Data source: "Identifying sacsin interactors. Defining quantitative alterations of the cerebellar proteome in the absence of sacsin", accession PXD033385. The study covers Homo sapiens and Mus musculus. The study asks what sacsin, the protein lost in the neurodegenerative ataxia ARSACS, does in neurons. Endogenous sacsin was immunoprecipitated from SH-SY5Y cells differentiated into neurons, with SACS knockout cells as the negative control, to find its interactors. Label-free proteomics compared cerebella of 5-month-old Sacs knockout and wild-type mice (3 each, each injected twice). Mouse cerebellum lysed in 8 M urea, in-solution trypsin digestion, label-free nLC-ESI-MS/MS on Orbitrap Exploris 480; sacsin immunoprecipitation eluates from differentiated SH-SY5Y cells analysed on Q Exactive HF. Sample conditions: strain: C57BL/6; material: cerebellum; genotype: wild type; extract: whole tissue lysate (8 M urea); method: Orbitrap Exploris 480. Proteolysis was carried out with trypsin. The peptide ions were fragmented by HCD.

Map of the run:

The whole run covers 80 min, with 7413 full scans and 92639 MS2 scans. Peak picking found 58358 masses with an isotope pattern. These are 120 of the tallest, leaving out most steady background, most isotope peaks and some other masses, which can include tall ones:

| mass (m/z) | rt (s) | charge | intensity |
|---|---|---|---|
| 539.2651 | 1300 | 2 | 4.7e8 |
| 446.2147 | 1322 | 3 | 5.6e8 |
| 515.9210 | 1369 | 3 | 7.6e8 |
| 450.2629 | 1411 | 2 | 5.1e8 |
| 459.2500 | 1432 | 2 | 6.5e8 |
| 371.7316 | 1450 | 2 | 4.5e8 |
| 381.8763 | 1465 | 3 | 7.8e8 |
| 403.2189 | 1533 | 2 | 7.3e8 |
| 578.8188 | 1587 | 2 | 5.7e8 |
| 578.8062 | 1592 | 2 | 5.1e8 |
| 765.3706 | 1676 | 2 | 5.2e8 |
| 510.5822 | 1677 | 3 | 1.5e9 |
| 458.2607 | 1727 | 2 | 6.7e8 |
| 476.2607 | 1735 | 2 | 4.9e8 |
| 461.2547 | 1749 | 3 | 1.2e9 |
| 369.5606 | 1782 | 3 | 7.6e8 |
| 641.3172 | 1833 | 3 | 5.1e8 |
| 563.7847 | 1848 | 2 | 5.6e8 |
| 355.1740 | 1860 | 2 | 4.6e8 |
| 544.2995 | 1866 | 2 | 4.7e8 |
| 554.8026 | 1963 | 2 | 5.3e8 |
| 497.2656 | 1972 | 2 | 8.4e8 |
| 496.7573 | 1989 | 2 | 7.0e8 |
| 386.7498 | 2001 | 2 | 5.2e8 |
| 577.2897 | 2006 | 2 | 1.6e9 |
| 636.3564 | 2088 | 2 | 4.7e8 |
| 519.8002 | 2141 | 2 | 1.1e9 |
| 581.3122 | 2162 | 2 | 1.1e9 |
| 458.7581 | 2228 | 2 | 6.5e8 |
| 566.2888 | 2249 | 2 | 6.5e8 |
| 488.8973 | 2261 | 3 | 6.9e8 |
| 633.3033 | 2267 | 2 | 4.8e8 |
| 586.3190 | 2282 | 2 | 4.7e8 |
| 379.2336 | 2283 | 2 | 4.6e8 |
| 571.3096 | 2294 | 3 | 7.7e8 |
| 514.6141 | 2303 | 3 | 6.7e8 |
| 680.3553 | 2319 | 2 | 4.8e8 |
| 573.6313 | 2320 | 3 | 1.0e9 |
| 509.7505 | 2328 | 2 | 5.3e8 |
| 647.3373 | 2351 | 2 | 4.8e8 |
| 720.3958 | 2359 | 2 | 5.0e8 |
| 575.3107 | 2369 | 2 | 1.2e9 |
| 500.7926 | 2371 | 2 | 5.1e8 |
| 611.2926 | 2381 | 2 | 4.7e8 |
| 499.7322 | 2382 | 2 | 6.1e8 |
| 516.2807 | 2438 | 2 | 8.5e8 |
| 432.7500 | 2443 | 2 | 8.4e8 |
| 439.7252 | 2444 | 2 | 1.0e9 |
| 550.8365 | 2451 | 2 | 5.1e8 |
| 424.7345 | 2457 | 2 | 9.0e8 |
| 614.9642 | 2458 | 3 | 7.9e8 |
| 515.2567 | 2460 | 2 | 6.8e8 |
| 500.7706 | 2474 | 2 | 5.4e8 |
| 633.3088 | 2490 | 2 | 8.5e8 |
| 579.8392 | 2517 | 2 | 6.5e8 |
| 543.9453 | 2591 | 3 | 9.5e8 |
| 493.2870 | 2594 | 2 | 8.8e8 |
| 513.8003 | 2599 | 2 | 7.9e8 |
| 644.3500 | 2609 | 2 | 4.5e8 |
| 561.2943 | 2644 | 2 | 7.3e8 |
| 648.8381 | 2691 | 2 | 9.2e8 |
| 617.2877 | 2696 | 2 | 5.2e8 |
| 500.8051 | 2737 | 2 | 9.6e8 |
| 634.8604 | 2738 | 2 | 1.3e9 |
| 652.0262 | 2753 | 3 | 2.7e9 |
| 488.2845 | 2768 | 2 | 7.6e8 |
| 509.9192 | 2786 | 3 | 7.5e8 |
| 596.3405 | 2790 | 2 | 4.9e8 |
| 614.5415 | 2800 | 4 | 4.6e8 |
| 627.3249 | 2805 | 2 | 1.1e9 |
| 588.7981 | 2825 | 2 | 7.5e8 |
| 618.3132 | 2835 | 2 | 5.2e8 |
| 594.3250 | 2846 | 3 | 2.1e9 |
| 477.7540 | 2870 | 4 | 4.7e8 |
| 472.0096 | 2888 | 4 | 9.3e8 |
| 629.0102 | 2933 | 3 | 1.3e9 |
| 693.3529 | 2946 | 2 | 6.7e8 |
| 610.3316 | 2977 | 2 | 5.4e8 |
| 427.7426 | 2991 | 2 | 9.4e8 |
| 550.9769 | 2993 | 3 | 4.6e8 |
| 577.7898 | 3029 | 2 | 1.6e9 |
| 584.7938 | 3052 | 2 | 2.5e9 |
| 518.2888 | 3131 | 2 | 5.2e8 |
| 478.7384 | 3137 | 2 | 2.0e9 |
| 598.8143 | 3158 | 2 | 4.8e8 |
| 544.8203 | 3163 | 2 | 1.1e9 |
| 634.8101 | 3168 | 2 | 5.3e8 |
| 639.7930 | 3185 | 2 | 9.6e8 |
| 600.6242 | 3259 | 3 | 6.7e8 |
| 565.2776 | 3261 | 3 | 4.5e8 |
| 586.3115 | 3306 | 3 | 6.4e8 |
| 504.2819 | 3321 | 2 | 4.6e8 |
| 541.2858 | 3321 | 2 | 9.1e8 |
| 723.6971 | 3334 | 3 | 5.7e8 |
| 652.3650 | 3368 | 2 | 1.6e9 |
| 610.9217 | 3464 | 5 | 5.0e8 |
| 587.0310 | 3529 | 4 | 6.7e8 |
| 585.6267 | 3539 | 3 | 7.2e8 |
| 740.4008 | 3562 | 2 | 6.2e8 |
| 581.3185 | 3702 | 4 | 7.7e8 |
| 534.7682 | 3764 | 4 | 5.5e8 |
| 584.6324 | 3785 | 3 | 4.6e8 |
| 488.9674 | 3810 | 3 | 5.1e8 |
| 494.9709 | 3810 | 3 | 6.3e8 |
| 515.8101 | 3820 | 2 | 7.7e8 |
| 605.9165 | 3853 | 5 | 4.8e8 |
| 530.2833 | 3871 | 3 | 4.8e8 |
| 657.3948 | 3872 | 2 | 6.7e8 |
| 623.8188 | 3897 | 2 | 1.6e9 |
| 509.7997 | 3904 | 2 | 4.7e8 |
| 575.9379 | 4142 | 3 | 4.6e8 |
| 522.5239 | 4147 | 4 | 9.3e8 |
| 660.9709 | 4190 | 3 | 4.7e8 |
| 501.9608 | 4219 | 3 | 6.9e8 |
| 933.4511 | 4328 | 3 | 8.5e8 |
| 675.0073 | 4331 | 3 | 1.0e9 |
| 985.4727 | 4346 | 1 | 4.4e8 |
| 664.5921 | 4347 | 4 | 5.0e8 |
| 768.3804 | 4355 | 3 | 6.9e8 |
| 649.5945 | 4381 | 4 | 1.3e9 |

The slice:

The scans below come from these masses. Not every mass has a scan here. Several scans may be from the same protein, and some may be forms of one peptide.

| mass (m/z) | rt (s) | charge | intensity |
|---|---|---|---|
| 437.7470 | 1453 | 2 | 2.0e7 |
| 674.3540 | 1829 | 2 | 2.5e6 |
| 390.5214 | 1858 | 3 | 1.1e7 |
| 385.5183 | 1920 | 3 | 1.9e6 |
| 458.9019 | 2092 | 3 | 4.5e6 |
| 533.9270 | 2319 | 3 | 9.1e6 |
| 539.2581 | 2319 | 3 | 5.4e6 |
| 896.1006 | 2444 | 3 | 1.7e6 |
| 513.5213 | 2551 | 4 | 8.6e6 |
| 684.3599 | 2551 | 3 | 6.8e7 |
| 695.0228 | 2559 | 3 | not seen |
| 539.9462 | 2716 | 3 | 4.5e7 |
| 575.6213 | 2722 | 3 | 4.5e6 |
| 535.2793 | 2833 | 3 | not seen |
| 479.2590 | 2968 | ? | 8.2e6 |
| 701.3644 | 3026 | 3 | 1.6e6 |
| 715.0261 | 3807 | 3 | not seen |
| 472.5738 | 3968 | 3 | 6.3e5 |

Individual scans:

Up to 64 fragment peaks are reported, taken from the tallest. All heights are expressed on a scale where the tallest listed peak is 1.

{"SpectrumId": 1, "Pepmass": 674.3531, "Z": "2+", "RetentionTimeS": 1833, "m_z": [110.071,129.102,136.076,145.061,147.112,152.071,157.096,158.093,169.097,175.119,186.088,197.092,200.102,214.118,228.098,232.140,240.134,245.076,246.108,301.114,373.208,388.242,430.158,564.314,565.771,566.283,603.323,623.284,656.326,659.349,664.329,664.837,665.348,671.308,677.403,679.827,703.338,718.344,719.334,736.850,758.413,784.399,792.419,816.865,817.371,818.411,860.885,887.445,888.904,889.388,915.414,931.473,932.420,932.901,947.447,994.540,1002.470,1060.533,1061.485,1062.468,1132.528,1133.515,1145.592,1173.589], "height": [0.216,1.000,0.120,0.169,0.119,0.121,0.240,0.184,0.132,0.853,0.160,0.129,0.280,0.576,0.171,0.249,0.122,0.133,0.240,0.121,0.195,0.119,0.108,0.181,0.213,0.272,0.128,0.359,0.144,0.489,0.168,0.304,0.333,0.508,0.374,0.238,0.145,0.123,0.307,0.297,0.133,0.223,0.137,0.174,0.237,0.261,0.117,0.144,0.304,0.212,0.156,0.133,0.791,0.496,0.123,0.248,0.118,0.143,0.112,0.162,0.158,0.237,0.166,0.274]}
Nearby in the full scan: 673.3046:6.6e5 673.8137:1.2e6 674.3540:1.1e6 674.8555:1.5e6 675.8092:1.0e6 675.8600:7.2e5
Assigned peaks:
y1 +R 175.119
y4 +P(+15.99)LY 564.314
y5 +L 677.403
y6 +D 792.419
b3 +AGA 200.102
b7 671.308
b8 +L 784.399
b11 +P(+15.99)LY 1173.589
y1-NH3 158.093
y8-NH3 1060.533
y9-NH3++ 566.283
a11 1145.592
p-H2O++ 665.348
immonium Y 136.076
Likeliest peptide: AGAAERDLP(+15.99)LYR
Probability correct: 0.35
Protein: Gamma-enolase (Eno2, P17183), if the peptide is right

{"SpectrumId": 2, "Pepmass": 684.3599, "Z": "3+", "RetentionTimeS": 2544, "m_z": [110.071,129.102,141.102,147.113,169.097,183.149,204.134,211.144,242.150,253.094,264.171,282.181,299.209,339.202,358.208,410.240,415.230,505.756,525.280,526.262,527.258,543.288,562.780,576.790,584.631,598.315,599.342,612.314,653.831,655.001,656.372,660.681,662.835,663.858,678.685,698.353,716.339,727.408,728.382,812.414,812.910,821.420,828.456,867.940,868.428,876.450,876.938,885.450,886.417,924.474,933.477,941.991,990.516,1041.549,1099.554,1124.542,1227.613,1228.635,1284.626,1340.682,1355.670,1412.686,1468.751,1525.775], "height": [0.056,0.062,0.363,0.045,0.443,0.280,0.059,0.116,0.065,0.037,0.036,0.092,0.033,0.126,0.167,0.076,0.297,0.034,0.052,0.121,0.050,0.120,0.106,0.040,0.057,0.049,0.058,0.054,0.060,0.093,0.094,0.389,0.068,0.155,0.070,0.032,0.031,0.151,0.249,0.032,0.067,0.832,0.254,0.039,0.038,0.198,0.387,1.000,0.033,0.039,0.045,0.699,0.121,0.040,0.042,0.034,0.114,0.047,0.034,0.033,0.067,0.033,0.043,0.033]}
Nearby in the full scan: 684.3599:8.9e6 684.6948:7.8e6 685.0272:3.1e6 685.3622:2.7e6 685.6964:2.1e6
Assigned peaks:
y1 +K 147.113
y2 +G 204.134
y4 +PG 358.208
y5 +G 415.230
y6 +Q 543.288
y7 +I 656.372
y8 +A 727.408
y9 +T 828.456
y12++ +RNV 599.342
y13++ +E 663.858
y14++ +E 728.382
y15++ +W 821.420
y16++ +Q 885.450
y17++ +I 941.991
y18++ +P 990.516
y18+++ 660.681
b2 +AP 169.097
b3 +I 282.181
b4 +Q 410.240
b8++ 505.756
b9 +N 1124.542
b9++ 562.780
b10++ +V 612.314
b11++ +T 662.835
b12++ +A 698.353
b17++ 924.474
y1-H2O 129.102
y6-NH3 526.262
y15-H2O++ 812.414
y15-NH3++ 812.910
y16-H2O++ 876.450
y16-NH3++ 876.938
y17-NH3++ 933.477
b3-H2O 264.171
b11-H2O++ 653.831
a2 141.102
p-NH3+++ 678.685
int. PI-CO 183.149
int. PI 211.144
int. IQ 242.150
int. PIQ 339.202
int. PIQW 525.280
Likeliest peptide: APIQWEERNVTAIQGPGGK
Probability correct: 0.99
Protein: Isocitrate dehydrogenase [NAD] subunit alpha, mitochondrial (Idh3a, Q9D6R2)

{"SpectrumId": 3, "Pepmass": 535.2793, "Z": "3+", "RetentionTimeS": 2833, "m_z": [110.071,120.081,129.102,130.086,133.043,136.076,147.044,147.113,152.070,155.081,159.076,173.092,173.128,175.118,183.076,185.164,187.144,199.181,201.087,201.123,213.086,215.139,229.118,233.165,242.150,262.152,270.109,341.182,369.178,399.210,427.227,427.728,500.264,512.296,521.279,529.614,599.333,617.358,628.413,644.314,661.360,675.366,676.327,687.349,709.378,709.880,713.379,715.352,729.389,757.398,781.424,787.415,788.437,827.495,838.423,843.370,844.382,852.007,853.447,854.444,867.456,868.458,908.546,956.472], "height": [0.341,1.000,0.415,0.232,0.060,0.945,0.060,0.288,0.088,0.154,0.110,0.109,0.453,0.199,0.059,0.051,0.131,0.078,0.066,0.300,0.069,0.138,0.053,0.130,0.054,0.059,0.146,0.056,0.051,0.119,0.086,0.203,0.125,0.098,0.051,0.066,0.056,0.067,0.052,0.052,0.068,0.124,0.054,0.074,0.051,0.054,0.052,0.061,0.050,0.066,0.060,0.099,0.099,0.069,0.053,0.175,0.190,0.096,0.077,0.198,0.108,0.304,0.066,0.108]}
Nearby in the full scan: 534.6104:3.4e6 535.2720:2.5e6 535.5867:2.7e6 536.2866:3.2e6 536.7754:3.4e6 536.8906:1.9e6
Assigned peaks:
y1 +K 147.113
y5 661.360
y12++ 709.378
b6 644.314
b7 +A 715.352
b8 +E 844.382
y1-H2O 129.102
y1-NH3 130.086
y9-H2O++ 500.264
a2 159.076
int. LGA 242.150
immonium H 110.071
immonium Y 136.076
y12++ isotope 709.880
Likeliest peptide: DAMRLGAEVYHTLK
Probability correct: 0.90
Protein: Gamma-enolase (Eno2, P17183)

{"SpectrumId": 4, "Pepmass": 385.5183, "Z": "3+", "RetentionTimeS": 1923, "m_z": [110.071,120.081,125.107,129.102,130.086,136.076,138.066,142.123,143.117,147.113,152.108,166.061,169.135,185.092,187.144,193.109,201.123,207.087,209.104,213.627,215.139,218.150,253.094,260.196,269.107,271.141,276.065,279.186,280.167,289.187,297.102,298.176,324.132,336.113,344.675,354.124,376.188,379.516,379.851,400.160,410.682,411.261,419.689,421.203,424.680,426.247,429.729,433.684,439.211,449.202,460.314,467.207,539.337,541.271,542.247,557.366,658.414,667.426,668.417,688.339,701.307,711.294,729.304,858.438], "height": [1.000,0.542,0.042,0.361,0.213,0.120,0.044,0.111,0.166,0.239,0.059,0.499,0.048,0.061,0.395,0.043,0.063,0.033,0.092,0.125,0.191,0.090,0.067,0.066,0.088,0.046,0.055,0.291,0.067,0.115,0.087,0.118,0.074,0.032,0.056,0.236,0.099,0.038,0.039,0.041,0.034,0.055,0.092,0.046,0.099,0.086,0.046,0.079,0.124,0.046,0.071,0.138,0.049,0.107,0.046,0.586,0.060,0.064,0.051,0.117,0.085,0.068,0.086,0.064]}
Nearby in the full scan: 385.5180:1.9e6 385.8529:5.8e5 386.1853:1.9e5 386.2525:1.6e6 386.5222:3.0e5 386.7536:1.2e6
Assigned peaks:
y1 +K 147.113
y2 +A 218.150
y3 +A 289.187
y4 +H 426.247
y4++ 213.627
y5 +D 541.271
y5++ 271.141
y6 +F 688.339
y6++ 344.675
y8++ +GL 429.729
b1 +(+27.99)-H 166.061
b2 +M 297.102
b3 +G 354.124
b4 +L 467.207
b6 +FD 729.304
b7++ +H 433.684
y1-H2O 129.102
y1-NH3 130.086
y2-NH3 201.123
b3-H2O 336.113
b6-H2O 711.294
b7-H2O++ 424.680
a1 138.066
a2 269.107
a4 439.211
a6 701.307
p-H2O+++ 379.516
int. HA 209.104
int. DH 253.094
int. DHA 324.132
int. LFD 376.188
int. FDH 400.160
immonium H 110.071
immonium F 120.081
p-H2O+++ isotope 379.851
Likeliest peptide: (+27.99)-HMGLFDHAAK
Probability correct: 0.85
Protein: Isocitrate dehydrogenase [NAD] subunit alpha, mitochondrial (Idh3a, Q9D6R2)

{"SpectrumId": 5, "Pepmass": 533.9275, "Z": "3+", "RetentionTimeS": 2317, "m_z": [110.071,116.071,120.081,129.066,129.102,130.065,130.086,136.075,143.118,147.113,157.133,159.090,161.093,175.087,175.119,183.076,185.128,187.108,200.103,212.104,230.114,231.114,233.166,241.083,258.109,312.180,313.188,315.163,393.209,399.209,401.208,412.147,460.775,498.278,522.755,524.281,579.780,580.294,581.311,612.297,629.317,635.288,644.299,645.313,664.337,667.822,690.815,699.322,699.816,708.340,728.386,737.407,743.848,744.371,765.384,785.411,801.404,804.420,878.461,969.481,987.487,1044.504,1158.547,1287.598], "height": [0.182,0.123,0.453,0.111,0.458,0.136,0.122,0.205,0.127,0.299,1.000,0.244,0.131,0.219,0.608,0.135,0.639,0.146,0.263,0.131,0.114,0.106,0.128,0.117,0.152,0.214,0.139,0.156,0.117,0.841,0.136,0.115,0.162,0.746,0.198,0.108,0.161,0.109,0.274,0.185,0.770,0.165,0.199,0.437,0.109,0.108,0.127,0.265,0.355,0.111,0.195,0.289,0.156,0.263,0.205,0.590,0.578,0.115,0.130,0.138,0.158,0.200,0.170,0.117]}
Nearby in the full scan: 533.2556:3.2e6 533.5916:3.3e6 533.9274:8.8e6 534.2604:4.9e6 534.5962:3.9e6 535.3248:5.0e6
Assigned peaks:
y1 +R 175.119
y2 +H 312.180
y3 +S 399.209
y4 +V 498.278
y5 +M(+15.99) 645.313
y7 +GV 801.404
y7++ 401.208
y8 +W 987.487
y9 +G 1044.504
y9++ 522.755
y10 +N 1158.547
y10++ 579.780
y11 +E 1287.598
y11++ 644.299
y13++ +AQ 743.848
b2 +LA 185.128
b3 +Q 313.188
y7-CH4SO 737.407
y8-H2O 969.481
y11-CH4SO++ 612.297
y11-H2O++ 635.288
y12-H2O++ 699.322
y12-NH3++ 699.816
a2 157.133
int. VS 187.108
int. AQ 200.103
int. QE-CO 230.114
int. QE 258.109
immonium H 110.071
immonium W 159.090
Likeliest peptide: LAQENGWGVM(+15.99)VSHR
Probability correct: 0.80
Other candidates: LAQENGW(+15.99)GVMVSHR 0.15
Protein: Gamma-enolase (Eno2, P17183)

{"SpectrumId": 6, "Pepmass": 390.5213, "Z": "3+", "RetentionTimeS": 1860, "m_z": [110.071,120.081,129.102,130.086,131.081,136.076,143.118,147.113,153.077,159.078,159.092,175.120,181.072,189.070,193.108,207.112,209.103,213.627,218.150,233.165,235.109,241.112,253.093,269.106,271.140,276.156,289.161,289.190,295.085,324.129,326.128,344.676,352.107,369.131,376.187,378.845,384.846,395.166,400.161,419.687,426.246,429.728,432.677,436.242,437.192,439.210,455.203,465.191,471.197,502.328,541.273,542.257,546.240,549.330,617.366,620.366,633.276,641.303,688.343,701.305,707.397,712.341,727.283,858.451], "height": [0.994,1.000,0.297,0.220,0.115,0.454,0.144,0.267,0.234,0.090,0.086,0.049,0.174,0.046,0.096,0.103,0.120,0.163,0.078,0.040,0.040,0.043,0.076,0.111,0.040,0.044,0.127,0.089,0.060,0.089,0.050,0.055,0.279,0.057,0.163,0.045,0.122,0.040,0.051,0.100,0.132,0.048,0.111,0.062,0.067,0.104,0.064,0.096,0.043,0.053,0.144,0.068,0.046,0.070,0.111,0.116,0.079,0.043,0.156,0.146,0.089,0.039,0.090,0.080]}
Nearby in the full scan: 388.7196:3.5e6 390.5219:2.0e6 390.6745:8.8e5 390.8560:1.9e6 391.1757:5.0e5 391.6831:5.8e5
Against scan 4, this peptide measures about 15.01 Da heavier. Shared peaks include scan 4's y3, y4, y4++, y5, y5++, y6, y6++ and y8++. Moved by the same mass: that scan's b1 to 181.072, b3 to 369.131.
Assigned peaks:
y1 +K 147.113
y2 +A 218.150
y3 +A 289.190
y4 +H 426.246
y4++ 213.627
y5 +D 541.273
y5++ 271.140
y6 +F 688.343
y6++ 344.676
y8 +GL 858.451
y8++ 429.728
b1 +(+43.01)-H 181.072
b3 +MG 369.131
y1-H2O 129.102
y1-NH3 130.086
a1 153.077
p-NH3+++ 384.846
int. MG 189.070
int. HA 209.103
int. DH 253.093
int. DHA 324.129
int. LFD 376.187
int. DHAA 395.166
int. FDH 400.161
int. FDHA 471.197
immonium H 110.071
immonium F 120.081
Likeliest peptide: (+43.01)-HMGLFDHAAK
Probability correct: 0.90
Protein: Isocitrate dehydrogenase [NAD] subunit alpha, mitochondrial (Idh3a, Q9D6R2)

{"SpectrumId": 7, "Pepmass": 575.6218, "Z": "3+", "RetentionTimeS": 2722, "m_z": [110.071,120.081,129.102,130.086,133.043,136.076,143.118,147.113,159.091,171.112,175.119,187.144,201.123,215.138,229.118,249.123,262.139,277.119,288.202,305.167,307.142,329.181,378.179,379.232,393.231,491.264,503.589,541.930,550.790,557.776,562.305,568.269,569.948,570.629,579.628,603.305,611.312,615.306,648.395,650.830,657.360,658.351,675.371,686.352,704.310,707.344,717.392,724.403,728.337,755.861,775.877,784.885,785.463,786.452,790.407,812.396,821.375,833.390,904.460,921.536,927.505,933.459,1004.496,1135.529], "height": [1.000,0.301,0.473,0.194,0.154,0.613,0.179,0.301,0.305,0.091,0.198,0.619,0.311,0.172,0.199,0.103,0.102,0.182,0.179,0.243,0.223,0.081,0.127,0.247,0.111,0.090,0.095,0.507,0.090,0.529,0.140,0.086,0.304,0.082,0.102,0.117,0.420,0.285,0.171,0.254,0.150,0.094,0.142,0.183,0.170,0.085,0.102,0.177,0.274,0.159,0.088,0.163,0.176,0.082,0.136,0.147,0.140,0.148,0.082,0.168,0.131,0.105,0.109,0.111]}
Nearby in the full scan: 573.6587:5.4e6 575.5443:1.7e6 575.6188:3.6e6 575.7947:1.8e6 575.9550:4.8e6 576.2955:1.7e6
Assigned peaks:
y1 +K 147.113
y2 +D 262.139
y6 704.310
y8 +TK 933.459
y9 +A 1004.496
y10 +M 1135.529
y10++ 568.269
y13++ +FEV 755.861
y14++ +L 812.396
b2 +TL 215.138
y1-H2O 129.102
y1-NH3 130.086
b10-H2O++ 550.790
a2 187.144
p-NH3+++ 569.948
immonium F 120.081
Likeliest peptide: TLFEVMATKPETDDK
Probability correct: 0.90
Protein: Lateral signaling target protein 2 homolog (Zfyve28, Q6ZPK7)

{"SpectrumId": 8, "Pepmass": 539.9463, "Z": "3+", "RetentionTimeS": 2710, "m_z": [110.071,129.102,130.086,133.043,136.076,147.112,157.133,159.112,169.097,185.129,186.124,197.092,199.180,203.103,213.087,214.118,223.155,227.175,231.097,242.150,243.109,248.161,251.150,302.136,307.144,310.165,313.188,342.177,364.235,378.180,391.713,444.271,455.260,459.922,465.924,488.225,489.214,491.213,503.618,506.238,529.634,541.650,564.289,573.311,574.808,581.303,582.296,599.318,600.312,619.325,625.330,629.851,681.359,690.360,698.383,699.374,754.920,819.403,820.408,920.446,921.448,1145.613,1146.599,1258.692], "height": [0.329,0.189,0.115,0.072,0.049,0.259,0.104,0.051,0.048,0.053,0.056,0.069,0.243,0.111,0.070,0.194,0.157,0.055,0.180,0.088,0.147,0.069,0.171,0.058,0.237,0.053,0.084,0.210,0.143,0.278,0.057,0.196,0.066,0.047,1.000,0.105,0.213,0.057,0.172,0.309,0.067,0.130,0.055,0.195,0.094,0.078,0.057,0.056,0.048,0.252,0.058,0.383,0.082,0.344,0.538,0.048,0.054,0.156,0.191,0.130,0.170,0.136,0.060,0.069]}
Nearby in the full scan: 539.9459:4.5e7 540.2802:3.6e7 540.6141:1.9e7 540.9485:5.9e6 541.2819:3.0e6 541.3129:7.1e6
Assigned peaks:
y1 +K 147.112
y2 +C(+57.02) 307.144
y3 +A 378.180
y4 +Q 506.238
y5 +I 619.325
y5++ 310.165
y6 +A 690.360
y7 +E 819.403
y8 +T 920.446
b2 +VN 214.118
b3 +Q 342.177
b4 +I 455.260
b6 +GS 599.318
b7 +V 698.383
y1-H2O 129.102
y1-NH3 130.086
y4-H2O 488.225
y4-NH3 489.214
b2-NH3 197.092
b6-H2O 581.303
b7-NH3 681.359
a2 186.124
int. TEA 302.136
int. AIQ 313.188
immonium C(cam) 133.043
Likeliest peptide: VNQIGSVTEAIQAC(+57.02)K
Probability correct: 0.99
Protein: Gamma-enolase (Eno2, P17183)

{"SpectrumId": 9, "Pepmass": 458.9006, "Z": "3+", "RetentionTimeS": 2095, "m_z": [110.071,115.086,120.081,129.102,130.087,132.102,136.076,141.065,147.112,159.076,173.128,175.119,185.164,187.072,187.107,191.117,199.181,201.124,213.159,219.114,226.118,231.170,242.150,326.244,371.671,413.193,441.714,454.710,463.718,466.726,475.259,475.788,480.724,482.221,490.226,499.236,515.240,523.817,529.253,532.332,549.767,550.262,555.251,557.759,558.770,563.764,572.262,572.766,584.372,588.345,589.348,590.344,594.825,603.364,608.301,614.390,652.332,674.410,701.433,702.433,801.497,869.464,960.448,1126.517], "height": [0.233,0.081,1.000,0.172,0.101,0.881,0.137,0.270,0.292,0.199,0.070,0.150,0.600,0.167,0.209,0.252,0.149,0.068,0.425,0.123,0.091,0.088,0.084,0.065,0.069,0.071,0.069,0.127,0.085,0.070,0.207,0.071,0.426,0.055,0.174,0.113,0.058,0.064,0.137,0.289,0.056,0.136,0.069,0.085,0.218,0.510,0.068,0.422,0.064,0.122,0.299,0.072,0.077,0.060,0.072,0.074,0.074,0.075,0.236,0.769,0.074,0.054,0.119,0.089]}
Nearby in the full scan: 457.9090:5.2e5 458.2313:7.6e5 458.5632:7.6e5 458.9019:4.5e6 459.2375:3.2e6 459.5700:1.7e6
Assigned peaks: -
Likeliest peptide: unknown

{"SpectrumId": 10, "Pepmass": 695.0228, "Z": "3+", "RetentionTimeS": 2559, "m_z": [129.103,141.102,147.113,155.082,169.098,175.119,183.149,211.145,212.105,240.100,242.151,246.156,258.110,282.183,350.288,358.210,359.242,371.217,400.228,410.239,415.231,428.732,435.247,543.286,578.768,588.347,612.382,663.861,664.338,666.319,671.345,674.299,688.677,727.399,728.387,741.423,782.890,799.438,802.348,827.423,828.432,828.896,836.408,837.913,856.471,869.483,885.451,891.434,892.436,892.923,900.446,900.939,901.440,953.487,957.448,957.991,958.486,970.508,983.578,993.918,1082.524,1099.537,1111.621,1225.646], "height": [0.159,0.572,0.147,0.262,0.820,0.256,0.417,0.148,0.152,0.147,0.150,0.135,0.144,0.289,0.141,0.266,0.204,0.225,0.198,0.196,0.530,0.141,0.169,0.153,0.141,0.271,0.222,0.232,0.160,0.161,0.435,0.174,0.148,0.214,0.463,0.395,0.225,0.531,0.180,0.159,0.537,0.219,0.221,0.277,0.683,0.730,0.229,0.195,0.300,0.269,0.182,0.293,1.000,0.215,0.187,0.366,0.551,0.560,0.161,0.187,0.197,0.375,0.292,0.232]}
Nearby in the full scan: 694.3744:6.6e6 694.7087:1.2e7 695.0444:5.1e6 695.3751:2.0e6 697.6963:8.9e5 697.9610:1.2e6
Compared with scan 2, the neutral mass is about 31.99 Da heavier. The peaks in common include that scan's b4, y1, y4, y5, y6, y8, y13++ and y14++. Moved by the same mass, divided by the ion's charge: scan 2's b9++ to 578.768, y16++ to 901.440, y17++ to 957.991, y18+++ to 671.345.
Assigned peaks:
y1 +K 147.113
y4 +PGG 358.210
y5 +G 415.231
y6 +Q 543.286
y8 +AI 727.399
y13++ 663.861
y14++ +E 728.387
y16++ +QW(+31.99) 901.440
y17++ +I 957.991
y18+++ +P 671.345
b2 +AP 169.098
b3 +I 282.183
b4 +Q 410.239
b9++ 578.768
y1-H2O 129.103
y15-NH3++ 828.896
y16-H2O++ 892.436
y16-NH3++ 892.923
a2 141.102
int. GPG 212.105
y17++ isotope 958.486
Likeliest peptide: APIQW(+31.99)EERNVTAIQGPGGK
Probability correct: 0.90
Protein: Isocitrate dehydrogenase [NAD] subunit alpha, mitochondrial (Idh3a, Q9D6R2)

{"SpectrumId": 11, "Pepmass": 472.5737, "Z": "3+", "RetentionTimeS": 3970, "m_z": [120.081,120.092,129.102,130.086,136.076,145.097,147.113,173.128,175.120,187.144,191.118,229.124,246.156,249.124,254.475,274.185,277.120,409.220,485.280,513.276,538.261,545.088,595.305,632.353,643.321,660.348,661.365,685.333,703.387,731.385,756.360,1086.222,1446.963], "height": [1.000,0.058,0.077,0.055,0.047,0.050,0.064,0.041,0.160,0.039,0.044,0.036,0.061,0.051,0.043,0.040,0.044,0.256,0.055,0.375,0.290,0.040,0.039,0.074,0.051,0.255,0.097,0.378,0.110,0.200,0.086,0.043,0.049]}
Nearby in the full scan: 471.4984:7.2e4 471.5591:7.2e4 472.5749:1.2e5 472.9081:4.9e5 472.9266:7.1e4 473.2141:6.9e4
Assigned peaks:
y1 +R 175.120
y2 +A 246.156
y3 +Y 409.220
y4 +E 538.261
y5 +F 685.333
b4 513.276
b5 +F 660.348
b6 +A 731.385
b5-NH3 643.321
a5 632.353
a6 703.387
int. EF-CO 249.124
int. EF 277.120
immonium F 120.081
immonium Y 136.076
Likeliest peptide: (+43.01)-RIAEFAFEYAR
Probability correct: 0.85
Protein: Isocitrate dehydrogenase [NAD] subunit alpha, mitochondrial (Idh3a, Q9D6R2)

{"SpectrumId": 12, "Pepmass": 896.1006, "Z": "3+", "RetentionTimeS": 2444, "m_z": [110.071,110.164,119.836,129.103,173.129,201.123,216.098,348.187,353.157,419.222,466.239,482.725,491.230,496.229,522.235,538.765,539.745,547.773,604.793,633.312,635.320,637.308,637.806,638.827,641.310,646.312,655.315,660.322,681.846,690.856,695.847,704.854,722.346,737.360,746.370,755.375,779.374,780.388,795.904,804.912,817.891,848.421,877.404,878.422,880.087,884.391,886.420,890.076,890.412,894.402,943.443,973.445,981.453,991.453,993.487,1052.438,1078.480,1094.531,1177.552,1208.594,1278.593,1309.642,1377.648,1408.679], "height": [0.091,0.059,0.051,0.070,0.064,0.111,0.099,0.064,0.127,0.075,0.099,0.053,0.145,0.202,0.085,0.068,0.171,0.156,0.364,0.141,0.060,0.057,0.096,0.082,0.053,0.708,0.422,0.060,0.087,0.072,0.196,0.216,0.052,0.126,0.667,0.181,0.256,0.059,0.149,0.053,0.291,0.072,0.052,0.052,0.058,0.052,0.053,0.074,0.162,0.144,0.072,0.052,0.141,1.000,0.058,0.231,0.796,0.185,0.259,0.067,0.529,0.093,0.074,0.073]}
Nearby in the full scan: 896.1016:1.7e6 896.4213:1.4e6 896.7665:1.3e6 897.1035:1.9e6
Assigned peaks:
y4 348.187
y5 +A 419.222
y6 +C 522.235
y7 +L 635.320
y8 +S 722.346
y9 +G 779.374
y10 +D 894.402
y11 +P 991.453
y11++ 496.229
y12 +S 1078.480
y12++ 539.745
y13 +V 1177.552
y14 +T 1278.593
y15 +V 1377.648
b2 +TN 216.098
b3 +H 353.157
b4 +I 466.239
b6 +GH 660.322
b9 +TGY 981.453
b9++ 491.230
b10 +L 1094.531
b10++ 547.773
b11 +N 1208.594
b11++ 604.793
b12 +T 1309.642
b12++ 655.315
b13 +V 1408.679
b13++ 704.854
b14++ +T 755.375
b15++ +V 804.912
b16++ +S 848.421
y1-H2O 129.103
y11-H2O 973.445
b9-NH3++ 482.725
b10-H2O++ 538.765
b12-H2O++ 646.312
b13-H2O++ 695.847
b14-H2O++ 746.370
b15-H2O++ 795.904
p-NH3+++ 890.412
int. TV-CO 173.129
int. TV 201.123
immonium H 110.071
Likeliest peptide: TNHIGHTGYLNTVTVSPDGSLCASGGK
Probability correct: 0.99
Protein: Small ribosomal subunit protein RACK1 (Rack1, P68040)

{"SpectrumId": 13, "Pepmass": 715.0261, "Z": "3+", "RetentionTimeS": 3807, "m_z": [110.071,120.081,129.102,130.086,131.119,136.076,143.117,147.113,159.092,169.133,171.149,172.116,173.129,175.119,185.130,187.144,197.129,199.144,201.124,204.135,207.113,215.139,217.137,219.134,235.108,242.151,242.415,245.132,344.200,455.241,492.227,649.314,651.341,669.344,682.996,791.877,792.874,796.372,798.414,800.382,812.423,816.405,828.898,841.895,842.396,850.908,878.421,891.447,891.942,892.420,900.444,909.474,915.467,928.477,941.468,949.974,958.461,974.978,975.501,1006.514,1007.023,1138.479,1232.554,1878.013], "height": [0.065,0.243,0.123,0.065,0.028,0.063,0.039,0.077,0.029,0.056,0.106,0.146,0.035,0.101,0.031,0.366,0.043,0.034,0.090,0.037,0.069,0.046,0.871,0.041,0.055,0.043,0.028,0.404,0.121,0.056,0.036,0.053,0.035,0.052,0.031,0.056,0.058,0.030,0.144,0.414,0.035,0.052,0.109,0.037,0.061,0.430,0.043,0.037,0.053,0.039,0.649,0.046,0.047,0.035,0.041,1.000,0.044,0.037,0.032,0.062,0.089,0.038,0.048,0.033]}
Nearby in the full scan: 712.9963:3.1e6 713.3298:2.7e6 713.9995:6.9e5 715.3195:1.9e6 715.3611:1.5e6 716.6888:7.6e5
Assigned peaks:
y1 +R 175.119
y5 651.341
y6 +F 798.414
y10 1232.554
y13++ +PNR 800.382
y14++ +T 850.908
y15++ +V 900.444
y16++ +V 949.974
y17++ +I 1006.514
b2 +MI 245.132
b3 +V 344.200
y8-NH3++ 492.227
y13-NH3++ 791.877
y14-H2O++ 841.895
y14-NH3++ 842.396
y16-NH3++ 941.468
a2 217.137
int. VV-CO 171.149
int. VT-CO 173.129
int. VV 199.144
int. VT 201.124
immonium F 120.081
y17++ isotope 1007.023
Likeliest peptide: MIVVTPNRTMSDFTVFER
Probability correct: 0.99
Protein: GATOR2 complex protein MIOS (Mios, Q8VE19)

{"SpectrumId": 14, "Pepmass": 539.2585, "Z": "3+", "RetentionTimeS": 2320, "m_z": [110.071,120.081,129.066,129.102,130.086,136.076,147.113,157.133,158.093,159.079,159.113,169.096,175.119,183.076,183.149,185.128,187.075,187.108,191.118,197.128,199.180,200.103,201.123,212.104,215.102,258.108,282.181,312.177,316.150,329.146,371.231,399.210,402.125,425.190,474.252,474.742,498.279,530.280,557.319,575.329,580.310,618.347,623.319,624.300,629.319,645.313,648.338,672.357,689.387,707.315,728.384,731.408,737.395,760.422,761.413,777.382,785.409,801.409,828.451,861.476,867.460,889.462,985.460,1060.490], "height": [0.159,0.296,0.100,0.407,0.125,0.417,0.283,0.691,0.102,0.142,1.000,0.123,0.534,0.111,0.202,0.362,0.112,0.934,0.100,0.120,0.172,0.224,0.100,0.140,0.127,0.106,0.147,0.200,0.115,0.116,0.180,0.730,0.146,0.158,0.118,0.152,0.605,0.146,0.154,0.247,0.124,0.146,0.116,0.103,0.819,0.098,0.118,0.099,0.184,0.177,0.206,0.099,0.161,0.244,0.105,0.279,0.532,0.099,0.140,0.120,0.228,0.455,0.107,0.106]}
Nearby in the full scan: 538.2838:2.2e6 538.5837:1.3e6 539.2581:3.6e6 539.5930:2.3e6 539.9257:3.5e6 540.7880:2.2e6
Assigned peaks:
y1 +R 175.119
y2 +H 312.177
y3 +S 399.210
y4 +V 498.279
y5 +M 629.319
y6 +V 728.384
y7 +G 785.409
y9 +GW(+31.99) 1060.490
b2 +LA 185.128
y1-NH3 158.093
y8-H2O 985.460
y12-H2O++ 707.315
a2 157.133
int. AQE 329.146
immonium H 110.071
Likeliest peptide: LAQENGW(+31.99)GVMVSHR
Probability correct: 0.85
Protein: Gamma-enolase (Eno2, P17183)

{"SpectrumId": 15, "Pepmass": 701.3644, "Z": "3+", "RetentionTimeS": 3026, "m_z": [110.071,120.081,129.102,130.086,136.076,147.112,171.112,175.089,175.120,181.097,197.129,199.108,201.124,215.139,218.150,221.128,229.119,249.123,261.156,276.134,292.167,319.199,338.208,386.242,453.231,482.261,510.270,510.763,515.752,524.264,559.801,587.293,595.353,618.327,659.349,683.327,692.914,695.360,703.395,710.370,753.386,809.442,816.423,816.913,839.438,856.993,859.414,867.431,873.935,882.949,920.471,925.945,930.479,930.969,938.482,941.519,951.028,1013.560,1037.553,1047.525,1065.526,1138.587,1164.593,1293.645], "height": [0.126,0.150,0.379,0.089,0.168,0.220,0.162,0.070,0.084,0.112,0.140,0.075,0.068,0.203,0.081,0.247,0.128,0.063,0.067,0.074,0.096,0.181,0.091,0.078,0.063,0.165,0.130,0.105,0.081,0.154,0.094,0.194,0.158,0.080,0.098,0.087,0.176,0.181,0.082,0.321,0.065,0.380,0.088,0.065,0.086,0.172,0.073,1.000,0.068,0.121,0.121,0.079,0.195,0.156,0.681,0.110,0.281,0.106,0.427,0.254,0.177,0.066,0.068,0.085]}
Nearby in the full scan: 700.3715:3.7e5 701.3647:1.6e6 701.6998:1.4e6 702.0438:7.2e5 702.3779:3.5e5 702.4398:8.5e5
Assigned peaks:
y1 +K 147.112
y2 +A 218.150
y3 +T 319.199
y4 +Y 482.261
y5 +L 595.353
y6 +D 710.370
y7 +V 809.442
y8 +E 938.482
y9 +V 1037.553
y10 +T 1138.587
y11++ +P 618.327
y15++ 816.423
y16++ +D 873.935
y17++ +L 930.479
b7 753.386
b8 +N 867.431
b10 +PT 1065.526
b11 +V 1164.593
b12 +E 1293.645
y1-H2O 129.102
y1-NH3 130.086
y2-NH3 201.124
y8-H2O 920.471
y9-H2O++ 510.270
y9-NH3++ 510.763
b3-H2O 338.208
b4-H2O 453.231
b10-H2O 1047.525
b10-H2O++ 524.264
a2 215.139
a8 839.438
p-H2O+++ 695.360
int. PT-CO 171.112
int. PT-H2O 181.097
int. PT 199.108
int. LD 229.119
immonium Y 136.076
Likeliest peptide: EILDS(-18.01)RGNPTVEVDLYTAK
Probability correct: 0.85
Protein: Gamma-enolase (Eno2, P17183)

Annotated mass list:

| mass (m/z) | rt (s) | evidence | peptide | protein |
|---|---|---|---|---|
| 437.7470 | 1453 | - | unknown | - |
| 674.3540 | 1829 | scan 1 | AGAAERDLP(+15.99)LYR (only a guess) | Eno2, if the peptide is right |
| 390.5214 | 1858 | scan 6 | (+43.01)-HMGLFDHAAK | Idh3a |
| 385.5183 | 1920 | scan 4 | (+27.99)-HMGLFDHAAK | Idh3a |
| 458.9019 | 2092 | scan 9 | unknown | - |
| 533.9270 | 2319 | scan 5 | LAQENGWGVM(+15.99)VSHR (site uncertain) | Eno2 |
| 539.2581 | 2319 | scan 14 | LAQENGW(+31.99)GVMVSHR | Eno2 |
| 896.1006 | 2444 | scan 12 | TNHIGHTGYLNTVTVSPDGSLCASGGK | Rack1 |
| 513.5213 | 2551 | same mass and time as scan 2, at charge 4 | APIQWEERNVTAIQGPGGK | Idh3a |
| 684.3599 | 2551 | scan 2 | APIQWEERNVTAIQGPGGK | Idh3a |
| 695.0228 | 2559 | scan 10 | APIQW(+31.99)EERNVTAIQGPGGK | Idh3a |
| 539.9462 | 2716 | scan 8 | VNQIGSVTEAIQAC(+57.02)K | Eno2 |
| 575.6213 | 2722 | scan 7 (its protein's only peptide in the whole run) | TLFEVMATKPETDDK | Zfyve28 (rests on one peptide) |
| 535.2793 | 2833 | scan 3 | DAMRLGAEVYHTLK | Eno2 |
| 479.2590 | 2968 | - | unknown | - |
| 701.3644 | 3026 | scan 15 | EILDS(-18.01)RGNPTVEVDLYTAK | Eno2 |
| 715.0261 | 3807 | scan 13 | MIVVTPNRTMSDFTVFER | Mios |
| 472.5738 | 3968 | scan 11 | (+43.01)-RIAEFAFEYAR | Idh3a |

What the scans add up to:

- Scans 2, 4, 6, 10 and 11: 3 peptides of Isocitrate dehydrogenase [NAD] subunit alpha, mitochondrial (Idh3a, Q9D6R2). These scans cover residues 59-77, 178-188 and 317-326 of its 366 residues.
- Scans 3, 5, 8, 14 and 15: 4 peptides of Gamma-enolase (Eno2, P17183). These scans cover residues 10-28, 180-193 and 344-372 of its 434 residues. Scan 1 may belong here too.